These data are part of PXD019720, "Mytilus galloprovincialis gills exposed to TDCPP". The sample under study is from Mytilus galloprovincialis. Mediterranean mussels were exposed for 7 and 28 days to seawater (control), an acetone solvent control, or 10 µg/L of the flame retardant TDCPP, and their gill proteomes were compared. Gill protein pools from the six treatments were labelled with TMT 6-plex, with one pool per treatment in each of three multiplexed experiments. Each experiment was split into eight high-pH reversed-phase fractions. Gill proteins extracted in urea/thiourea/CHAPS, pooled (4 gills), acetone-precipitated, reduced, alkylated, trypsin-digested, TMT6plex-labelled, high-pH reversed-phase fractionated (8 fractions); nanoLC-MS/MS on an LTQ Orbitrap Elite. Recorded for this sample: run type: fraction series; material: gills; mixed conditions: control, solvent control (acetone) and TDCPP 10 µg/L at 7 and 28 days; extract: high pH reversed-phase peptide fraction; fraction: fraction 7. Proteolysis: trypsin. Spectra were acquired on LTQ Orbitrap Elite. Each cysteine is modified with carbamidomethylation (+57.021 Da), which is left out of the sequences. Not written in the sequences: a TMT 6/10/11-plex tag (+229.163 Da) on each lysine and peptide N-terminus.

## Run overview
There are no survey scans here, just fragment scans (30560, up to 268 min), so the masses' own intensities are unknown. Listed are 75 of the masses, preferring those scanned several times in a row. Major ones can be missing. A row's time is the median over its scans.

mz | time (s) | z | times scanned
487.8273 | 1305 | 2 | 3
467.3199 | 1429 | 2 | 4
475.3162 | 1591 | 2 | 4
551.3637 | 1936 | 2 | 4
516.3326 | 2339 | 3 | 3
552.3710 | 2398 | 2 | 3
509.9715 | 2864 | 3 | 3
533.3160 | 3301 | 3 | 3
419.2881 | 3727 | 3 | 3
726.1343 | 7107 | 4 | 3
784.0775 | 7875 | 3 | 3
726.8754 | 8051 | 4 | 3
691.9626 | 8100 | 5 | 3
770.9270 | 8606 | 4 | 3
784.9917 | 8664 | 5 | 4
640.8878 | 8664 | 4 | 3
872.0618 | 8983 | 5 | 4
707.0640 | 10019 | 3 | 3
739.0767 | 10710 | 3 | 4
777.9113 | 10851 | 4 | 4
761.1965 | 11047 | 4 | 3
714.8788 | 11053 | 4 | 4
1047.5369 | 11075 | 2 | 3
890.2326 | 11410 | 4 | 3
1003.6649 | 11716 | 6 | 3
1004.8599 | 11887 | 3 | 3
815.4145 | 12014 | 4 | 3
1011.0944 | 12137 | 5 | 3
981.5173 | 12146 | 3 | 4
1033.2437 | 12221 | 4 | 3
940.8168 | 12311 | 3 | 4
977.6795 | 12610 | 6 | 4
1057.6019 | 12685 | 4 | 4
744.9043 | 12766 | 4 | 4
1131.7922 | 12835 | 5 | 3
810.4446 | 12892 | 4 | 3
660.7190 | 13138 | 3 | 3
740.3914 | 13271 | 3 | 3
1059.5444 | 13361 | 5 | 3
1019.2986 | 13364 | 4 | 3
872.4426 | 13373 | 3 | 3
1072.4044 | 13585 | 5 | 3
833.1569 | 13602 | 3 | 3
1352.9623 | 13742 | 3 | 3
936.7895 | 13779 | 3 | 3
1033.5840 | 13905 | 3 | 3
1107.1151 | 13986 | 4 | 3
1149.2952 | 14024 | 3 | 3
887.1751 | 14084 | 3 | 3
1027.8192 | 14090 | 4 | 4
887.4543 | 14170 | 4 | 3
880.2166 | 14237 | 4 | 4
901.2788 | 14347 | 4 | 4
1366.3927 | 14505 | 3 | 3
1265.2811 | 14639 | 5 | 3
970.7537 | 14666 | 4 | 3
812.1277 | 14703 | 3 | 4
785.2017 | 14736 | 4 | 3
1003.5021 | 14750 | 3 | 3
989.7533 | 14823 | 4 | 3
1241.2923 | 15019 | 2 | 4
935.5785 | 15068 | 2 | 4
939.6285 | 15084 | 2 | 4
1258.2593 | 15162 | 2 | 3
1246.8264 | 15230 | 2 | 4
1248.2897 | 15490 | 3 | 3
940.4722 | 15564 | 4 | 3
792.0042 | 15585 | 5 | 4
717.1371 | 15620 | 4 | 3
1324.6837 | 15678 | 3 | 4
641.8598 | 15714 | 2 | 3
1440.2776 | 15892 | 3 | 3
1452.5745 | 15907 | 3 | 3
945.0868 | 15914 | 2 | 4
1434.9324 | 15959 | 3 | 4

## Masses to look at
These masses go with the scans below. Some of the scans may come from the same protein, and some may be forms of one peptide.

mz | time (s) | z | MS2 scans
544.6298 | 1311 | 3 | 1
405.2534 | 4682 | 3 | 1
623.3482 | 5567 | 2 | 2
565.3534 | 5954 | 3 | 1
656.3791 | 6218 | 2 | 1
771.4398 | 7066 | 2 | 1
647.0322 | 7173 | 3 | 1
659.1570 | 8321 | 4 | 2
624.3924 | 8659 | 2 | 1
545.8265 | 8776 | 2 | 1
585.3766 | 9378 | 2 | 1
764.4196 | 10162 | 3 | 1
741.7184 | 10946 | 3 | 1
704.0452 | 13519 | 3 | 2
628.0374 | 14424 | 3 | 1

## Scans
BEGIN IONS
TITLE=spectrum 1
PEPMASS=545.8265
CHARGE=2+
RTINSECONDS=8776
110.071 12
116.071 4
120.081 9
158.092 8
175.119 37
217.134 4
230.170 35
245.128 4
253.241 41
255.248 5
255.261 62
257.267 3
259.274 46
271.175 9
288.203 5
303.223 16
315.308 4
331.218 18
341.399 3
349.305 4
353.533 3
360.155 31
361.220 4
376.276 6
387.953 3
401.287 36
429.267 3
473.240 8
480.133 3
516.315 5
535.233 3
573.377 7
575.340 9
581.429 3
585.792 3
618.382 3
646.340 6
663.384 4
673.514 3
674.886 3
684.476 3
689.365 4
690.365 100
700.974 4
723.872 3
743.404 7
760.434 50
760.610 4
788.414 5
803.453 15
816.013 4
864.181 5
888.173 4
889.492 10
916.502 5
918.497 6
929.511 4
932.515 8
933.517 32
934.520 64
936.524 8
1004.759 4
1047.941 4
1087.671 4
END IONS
Interpretation: TPFDILR
Confidence in the match: 99%
Lower-ranked matches: none found
Assigned peaks:
175.119	y1
288.203	y2
401.287	y3
516.315	y4
663.384	y5
760.434	y6
331.218	b1
575.340	b3
690.365	b4
803.453	b5
158.092	y1-NH3
271.175	y2-NH3
743.404	y6-NH3
303.223	a1
360.155	PFD internal
473.240	PFDI internal
120.081	F immonium
230.170	intact tag

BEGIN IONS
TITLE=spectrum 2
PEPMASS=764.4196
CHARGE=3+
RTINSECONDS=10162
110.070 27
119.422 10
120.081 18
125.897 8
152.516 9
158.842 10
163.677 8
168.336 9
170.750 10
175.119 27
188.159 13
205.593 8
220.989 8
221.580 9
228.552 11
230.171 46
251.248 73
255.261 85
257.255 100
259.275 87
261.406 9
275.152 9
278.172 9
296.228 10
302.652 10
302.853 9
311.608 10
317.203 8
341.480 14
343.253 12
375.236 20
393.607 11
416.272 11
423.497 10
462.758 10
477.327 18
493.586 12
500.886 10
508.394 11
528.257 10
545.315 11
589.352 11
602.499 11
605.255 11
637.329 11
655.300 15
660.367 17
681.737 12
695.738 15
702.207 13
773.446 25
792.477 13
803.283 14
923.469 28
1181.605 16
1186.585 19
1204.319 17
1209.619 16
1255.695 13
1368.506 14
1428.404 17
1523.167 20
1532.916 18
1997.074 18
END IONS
Interpretation: SVEYSQIFNKFDSLR
Confidence in the match: 90%
Lower-ranked matches: none found
Assigned peaks:
175.119	y1
375.236	y3
637.329	y5
1255.695	y8
317.203	b1
416.272	b2
545.315	b3
923.469	b6
120.081	F immonium
230.171	intact tag

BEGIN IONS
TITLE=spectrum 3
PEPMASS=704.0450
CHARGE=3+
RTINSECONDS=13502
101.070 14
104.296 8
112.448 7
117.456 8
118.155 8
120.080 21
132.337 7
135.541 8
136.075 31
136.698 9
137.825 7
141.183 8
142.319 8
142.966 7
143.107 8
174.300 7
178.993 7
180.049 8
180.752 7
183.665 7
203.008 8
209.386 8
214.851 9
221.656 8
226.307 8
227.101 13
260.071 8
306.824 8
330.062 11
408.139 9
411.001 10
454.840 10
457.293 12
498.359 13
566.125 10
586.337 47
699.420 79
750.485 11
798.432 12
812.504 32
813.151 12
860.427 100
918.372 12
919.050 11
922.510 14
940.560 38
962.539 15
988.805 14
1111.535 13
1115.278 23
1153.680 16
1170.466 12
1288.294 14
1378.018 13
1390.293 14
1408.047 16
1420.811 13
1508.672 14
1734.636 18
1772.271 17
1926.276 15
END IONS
Interpretation: VQELLQYFPEMISQR
Confidence in the match: 90%
Lower-ranked matches: none found
Assigned peaks:
860.427	y7
457.293	b2
586.337	b3
699.420	b4
812.504	b5
940.560	b6
101.070	Q immonium
120.080	F immonium
136.075	Y immonium

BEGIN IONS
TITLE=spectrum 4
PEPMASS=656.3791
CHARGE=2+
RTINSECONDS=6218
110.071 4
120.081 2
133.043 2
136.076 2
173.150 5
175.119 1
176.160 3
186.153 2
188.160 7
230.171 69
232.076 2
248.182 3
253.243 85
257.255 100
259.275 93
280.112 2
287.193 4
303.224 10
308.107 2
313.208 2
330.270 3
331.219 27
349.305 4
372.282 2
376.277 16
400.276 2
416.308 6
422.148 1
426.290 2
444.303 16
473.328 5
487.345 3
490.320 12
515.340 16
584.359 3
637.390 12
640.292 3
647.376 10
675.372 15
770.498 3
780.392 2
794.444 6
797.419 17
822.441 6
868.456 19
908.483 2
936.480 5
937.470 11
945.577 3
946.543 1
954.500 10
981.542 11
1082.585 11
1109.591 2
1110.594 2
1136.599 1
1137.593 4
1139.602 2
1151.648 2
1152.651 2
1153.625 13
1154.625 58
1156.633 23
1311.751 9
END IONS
Interpretation: TLACFNK
Confidence in the match: 99%
Lower-ranked matches: none found
Assigned peaks:
376.277	y1
490.320	y2
637.390	y3
797.419	y4
868.456	y5
981.542	y6
331.219	b1
444.303	b2
515.340	b3
675.372	b4
822.441	b5
936.480	b6
780.392	y4-NH3
426.290	b2-H2O
303.224	a1
416.308	a2
487.345	a3
794.444	a5
908.483	a6
647.376	prec-H2O^2
1311.751	prec
422.148	CFN internal
120.081	F immonium
133.043	C(cam) immonium
230.171	intact tag

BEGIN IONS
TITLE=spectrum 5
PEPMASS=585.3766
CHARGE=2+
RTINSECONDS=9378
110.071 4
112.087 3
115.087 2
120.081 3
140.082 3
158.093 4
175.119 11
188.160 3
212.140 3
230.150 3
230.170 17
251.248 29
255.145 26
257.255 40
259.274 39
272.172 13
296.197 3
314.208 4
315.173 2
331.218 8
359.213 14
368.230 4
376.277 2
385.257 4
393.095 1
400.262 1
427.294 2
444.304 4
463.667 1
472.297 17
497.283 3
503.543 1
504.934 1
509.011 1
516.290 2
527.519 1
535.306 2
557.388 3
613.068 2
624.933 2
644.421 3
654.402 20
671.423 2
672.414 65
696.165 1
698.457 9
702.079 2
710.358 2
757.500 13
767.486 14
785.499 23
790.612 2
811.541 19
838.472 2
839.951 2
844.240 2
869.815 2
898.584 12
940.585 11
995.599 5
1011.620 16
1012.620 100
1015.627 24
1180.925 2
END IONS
Interpretation: ELLSILPR
Confidence in the match: 45%
Lower-ranked matches: ELLSLLPR (45%); anything else (10%)
The sequence fits with Ile and with Leu.
Assigned peaks, assuming the first:
175.119	y1
272.172	y2
385.257	y3
698.457	y6
811.541	y7
359.213	b1
472.297	b2
672.414	b4
785.499	b5
898.584	b6
158.093	y1-NH3
255.145	y2-NH3
368.230	y3-NH3
654.402	b4-H2O
767.486	b5-H2O
331.218	a1
444.304	a2
557.388	a3
644.421	a4
757.500	a5
296.197	LLS-H2O internal
314.208	LLS internal
427.294	LLSI internal
112.087	R-NH3 immonium
230.170	intact tag

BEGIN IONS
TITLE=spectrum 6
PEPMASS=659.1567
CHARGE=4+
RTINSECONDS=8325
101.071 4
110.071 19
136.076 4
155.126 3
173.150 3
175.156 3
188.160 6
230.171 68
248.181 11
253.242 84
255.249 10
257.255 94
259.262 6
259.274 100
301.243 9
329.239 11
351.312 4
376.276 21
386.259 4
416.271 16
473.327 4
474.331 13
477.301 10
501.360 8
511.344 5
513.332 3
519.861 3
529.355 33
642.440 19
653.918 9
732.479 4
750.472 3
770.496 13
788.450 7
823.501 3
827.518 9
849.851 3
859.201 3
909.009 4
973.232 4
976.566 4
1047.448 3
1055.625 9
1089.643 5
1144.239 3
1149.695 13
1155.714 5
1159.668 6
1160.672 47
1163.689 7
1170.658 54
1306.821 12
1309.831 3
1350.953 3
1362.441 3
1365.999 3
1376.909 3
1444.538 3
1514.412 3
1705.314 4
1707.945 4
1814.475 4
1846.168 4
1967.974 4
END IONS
Interpretation: VSLIQGIDDPKEFKK
Confidence in the match: 99%
Lower-ranked matches: none found
Assigned peaks:
376.276	y1
732.479	y6^2
329.239	b1
416.271	b2
529.355	b3
642.440	b4
770.496	b5
827.518	b6
1055.625	b8
1170.658	b9
511.344	b3-H2O
301.243	a1
501.360	a3
101.071	Q immonium
230.171	intact tag

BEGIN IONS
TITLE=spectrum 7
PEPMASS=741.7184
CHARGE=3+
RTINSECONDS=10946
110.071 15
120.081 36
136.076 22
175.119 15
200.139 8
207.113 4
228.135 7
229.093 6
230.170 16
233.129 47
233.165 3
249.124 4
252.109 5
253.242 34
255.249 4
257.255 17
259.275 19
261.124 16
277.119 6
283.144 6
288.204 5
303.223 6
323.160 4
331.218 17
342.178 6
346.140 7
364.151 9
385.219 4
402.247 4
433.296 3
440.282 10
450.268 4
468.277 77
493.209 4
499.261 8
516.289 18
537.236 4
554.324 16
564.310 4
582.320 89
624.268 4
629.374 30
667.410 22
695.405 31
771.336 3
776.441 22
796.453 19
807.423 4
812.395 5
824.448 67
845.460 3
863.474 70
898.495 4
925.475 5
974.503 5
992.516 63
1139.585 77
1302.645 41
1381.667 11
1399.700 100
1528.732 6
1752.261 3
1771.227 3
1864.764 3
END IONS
Interpretation: THNLEPYFESFINNLR
Confidence in the match: 99%
Lower-ranked matches: none found
Assigned peaks:
175.119	y1
288.204	y2
402.247	y3
516.289	y4
629.374	y5
776.441	y6
863.474	y7
992.516	y8
1139.585	y9
1302.645	y10
1399.700	y11
1528.732	y12
331.218	b1
468.277	b2
582.320	b3
695.405	b4
824.448	b5
385.219	y3-NH3
499.261	y4-NH3
845.460	y7-H2O
974.503	y8-H2O
450.268	b2-H2O
564.310	b3-H2O
807.423	b5-NH3
303.223	a1
440.282	a2
554.324	a3
667.410	a4
796.453	a5
200.139	NL-CO internal
228.135	NL internal
229.093	NN internal
233.129	PY-CO internal
249.124	FE-CO internal
252.109	HN internal
261.124	PY internal
277.119	FE internal
342.178	INN internal
346.140	FES-H2O internal
364.151	FES internal
537.236	EPYF internal
624.268	PYFES internal
771.336	PYFESF internal
110.071	H immonium
120.081	F immonium
136.076	Y immonium
230.170	intact tag

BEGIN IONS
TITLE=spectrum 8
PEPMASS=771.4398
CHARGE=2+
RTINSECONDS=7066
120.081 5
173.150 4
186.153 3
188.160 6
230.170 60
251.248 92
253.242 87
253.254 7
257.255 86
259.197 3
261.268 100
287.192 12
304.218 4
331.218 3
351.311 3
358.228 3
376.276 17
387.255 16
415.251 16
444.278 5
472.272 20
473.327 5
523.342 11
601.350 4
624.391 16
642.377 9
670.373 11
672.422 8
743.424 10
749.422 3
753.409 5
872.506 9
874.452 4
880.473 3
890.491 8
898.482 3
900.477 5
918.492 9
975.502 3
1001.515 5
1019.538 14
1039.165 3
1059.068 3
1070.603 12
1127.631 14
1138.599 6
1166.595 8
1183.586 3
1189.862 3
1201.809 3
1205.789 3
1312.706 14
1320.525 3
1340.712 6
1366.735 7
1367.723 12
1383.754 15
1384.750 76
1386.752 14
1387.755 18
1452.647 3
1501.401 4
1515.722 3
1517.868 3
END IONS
Interpretation: GQGPTTFTFK
Confidence in the match: 99%
Lower-ranked matches: none found
Assigned peaks:
376.276	y1
523.342	y2
624.391	y3
872.506	y5
1070.603	y7
1127.631	y8
287.192	b1
415.251	b2
472.272	b3
670.373	b5
918.492	b7
1019.538	b8
1166.595	b9
753.409	b6-H2O
900.477	b7-H2O
1001.515	b8-H2O
259.197	a1
387.255	a2
444.278	a3
642.377	a5
890.491	a7
120.081	F immonium
230.170	intact tag

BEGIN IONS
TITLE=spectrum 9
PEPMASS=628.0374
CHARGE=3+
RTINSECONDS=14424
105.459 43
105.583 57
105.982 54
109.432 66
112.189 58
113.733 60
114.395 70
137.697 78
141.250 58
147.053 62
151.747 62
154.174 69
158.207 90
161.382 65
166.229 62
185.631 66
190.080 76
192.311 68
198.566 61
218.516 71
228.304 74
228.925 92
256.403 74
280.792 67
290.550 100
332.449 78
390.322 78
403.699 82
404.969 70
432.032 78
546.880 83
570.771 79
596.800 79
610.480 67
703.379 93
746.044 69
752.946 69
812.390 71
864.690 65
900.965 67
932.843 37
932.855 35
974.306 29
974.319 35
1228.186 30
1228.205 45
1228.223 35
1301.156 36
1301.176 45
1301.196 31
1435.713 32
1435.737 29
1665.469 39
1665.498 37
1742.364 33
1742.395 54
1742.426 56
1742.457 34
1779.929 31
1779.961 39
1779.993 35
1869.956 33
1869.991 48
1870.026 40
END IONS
Interpretation: unassigned

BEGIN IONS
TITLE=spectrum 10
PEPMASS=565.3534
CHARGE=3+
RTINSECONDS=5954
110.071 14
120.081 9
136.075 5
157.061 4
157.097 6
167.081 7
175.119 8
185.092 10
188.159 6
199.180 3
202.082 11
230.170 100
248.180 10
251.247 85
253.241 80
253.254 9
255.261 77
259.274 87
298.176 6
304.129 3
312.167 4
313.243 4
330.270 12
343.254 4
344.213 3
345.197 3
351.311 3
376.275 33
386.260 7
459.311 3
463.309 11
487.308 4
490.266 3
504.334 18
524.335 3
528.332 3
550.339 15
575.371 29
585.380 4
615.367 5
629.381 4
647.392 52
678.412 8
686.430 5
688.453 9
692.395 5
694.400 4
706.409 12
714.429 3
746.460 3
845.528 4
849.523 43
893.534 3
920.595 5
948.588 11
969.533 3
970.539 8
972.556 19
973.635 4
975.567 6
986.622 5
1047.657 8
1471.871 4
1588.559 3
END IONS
Interpretation: KFDVVPSSK
Confidence in the match: 99%
Lower-ranked matches: none found
Assigned peaks:
376.275	y1
463.309	y2
550.339	y3
647.392	y4
746.460	y5
845.528	y6
849.523	b3
948.588	b4
1047.657	b5
524.335	b5^2
629.381	y4-H2O
920.595	a4
120.081	F immonium
230.170	intact tag

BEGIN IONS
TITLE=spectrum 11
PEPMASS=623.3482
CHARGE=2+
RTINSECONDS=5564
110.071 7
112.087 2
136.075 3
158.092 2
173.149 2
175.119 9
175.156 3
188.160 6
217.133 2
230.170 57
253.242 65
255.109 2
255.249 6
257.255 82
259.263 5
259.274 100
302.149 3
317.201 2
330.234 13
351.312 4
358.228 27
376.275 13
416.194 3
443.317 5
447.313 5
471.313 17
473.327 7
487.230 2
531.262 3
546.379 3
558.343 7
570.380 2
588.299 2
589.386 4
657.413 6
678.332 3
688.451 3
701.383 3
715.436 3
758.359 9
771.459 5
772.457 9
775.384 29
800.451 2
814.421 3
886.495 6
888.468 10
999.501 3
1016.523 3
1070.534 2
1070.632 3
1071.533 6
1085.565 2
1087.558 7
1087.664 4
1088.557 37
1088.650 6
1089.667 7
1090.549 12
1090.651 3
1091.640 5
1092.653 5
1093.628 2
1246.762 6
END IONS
Interpretation: QLPFGNANR
Confidence in the match: 99%
Lower-ranked matches: none found
Assigned peaks:
175.119	y1
531.262	y5
678.332	y6
775.384	y7
888.468	y8
358.228	b1
471.313	b2
715.436	b4
772.457	b5
886.495	b6
158.092	y1-NH3
758.359	y7-NH3
330.234	a1
443.317	a2
302.149	PFG internal
416.194	PFGN internal
487.230	PFGNA internal
112.087	R-NH3 immonium
230.170	intact tag

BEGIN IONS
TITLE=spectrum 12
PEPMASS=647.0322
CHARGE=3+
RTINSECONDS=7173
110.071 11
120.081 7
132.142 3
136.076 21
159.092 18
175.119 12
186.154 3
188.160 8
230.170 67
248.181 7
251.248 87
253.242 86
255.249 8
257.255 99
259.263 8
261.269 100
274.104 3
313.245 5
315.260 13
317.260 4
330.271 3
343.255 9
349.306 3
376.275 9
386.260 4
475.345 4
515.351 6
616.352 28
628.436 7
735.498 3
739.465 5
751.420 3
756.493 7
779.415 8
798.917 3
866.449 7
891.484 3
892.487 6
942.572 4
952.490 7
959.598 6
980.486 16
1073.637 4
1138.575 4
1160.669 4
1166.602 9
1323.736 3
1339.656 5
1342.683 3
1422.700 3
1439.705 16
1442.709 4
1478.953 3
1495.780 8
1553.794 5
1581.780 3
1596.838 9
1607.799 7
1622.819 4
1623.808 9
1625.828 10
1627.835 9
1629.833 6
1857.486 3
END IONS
Interpretation: ITGDYSNWQLKR
Confidence in the match: 99%
Lower-ranked matches: none found
Assigned peaks:
175.119	y1
959.598	y5
1073.637	y6
1160.669	y7
1323.736	y8
1495.780	y10
1596.838	y11
798.917	y11^2
343.255	b1
616.352	b4
779.415	b5
866.449	b6
980.486	b7
515.351	y2-NH3
628.436	y3-NH3
756.493	y4-NH3
942.572	y5-NH3
315.260	a1
751.420	a5
952.490	a7
274.104	TGD internal
136.076	Y immonium
159.092	W immonium
230.170	intact tag

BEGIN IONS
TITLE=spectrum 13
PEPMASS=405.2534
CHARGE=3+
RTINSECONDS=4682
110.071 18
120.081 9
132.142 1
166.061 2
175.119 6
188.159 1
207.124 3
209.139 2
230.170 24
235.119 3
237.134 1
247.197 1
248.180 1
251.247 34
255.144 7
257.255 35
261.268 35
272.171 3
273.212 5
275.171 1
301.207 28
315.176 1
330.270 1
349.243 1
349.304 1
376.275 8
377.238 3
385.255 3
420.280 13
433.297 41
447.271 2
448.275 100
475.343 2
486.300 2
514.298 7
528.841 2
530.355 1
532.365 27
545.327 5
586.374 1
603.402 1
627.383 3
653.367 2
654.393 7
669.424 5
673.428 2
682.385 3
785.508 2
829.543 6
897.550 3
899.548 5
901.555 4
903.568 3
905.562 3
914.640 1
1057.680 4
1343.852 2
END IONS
Interpretation: AFPHVGK
Confidence in the match: 99%
Lower-ranked matches: none found
Assigned peaks:
376.275	y1
433.297	y2
532.365	y3
669.424	y4
301.207	b1
448.275	b2
545.327	b3
682.385	b4
273.212	a1
420.280	a2
654.393	a4
207.124	PH-CO internal
209.139	HV-CO internal
235.119	PH internal
237.134	HV internal
110.071	H immonium
120.081	F immonium
230.170	intact tag

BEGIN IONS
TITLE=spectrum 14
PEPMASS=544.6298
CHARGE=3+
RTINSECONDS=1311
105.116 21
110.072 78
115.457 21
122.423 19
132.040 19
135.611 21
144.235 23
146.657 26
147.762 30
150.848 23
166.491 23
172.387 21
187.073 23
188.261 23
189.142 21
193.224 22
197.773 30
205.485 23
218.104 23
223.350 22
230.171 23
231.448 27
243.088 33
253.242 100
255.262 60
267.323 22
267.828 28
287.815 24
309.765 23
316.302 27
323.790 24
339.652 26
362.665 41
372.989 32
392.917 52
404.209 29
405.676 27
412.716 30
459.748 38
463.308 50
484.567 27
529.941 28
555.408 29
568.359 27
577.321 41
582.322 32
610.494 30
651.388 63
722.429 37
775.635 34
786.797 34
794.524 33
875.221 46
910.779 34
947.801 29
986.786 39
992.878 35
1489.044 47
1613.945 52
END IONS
Interpretation: SQHAQEASTSK
Confidence in the match: 55%
Lower-ranked matches: anything else (45%)
Assigned peaks:
463.308	y2
651.388	y4
722.429	y5
582.322	b3
110.072	H immonium
230.171	intact tag

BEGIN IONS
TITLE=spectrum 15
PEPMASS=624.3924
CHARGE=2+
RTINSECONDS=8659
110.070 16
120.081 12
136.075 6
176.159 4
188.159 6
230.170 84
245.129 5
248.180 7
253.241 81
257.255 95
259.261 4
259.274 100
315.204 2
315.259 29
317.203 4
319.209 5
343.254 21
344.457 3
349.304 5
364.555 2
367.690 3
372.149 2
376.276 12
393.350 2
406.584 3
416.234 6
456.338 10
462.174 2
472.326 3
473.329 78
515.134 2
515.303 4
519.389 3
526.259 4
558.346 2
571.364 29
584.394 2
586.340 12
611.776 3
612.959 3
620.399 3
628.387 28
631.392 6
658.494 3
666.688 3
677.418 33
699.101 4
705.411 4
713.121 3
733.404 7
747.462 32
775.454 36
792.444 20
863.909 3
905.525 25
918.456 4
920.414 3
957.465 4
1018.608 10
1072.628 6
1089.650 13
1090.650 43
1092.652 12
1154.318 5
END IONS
Interpretation: ILDGFPK
Confidence in the match: 99%
Lower-ranked matches: none found
Assigned peaks:
376.276	y1
473.329	y2
620.399	y3
677.418	y4
792.444	y5
905.525	y6
343.254	b1
456.338	b2
571.364	b3
628.387	b4
775.454	b5
315.259	a1
747.462	a5
120.081	F immonium
230.170	intact tag

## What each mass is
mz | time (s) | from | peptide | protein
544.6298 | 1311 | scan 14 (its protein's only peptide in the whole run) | SQHAQEASTSK (uncertain) | Leydig cell tumor 10 kDa protein (A0A8B6FEQ6), if the peptide is right (rests on one peptide)
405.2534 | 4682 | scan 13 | AFPHVGK | PLAT domain-containing protein (A0A8B6ER29)
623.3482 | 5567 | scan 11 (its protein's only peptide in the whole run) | QLPFGNANR | VWFA domain-containing protein (A0A8B6CSF4) (rests on one peptide)
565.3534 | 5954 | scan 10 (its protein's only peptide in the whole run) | KFDVVPSSK | EF-hand domain-containing protein (A0A8B6CMS8) (rests on one peptide)
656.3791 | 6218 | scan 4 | TLACFNK | Prostaglandin-H2 D-isomerase / glutathione transferase (A0A8B6CQI6)
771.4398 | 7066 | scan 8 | GQGPTTFTFK | PLAT domain-containing protein (A0A8B6ER29)
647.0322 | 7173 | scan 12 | ITGDYSNWQLKR | Uncharacterized protein (A0A8B6DTP8)
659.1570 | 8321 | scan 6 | VSLIQGIDDPKEFKK | Protein disulfide isomerase family A, member 5 (A0A8B6DHP6)
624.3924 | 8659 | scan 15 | ILDGFPK | Prostaglandin-H2 D-isomerase / glutathione transferase (A0A8B6CQI6)
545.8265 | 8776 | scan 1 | TPFDILR | Vitellinogen open beta-sheet domain-containing protein (A0A8B6HL13)
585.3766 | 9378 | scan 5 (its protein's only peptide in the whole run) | ELLSILPR (I or L uncertain) | Caspase 2 (F2XEW7) (rests on one peptide)
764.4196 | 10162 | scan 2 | SVEYSQIFNKFDSLR | AP-1 complex subunit gamma (A0A8B6BJ79)
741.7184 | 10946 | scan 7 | THNLEPYFESFINNLR | KRT1 of Homo sapiens (or a close relative), a contaminant
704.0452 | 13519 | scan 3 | VQELLQYFPEMISQR | PLAT domain-containing protein (A0A8B6ER29)
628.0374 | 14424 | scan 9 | not assigned | -

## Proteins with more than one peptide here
- Scans 3, 8 and 13: 3 peptides of PLAT domain-containing protein (MGAL_10B034120, A0A8B6ER29). These scans cover residues 424-430, 589-598 and 688-702 of its 918 residues.
- Scans 4 and 15: 2 peptides of Prostaglandin-H2 D-isomerase / glutathione transferase (MGAL_10B007051, A0A8B6CQI6). These scans cover residues 128-134 and 172-178 of its 204 residues.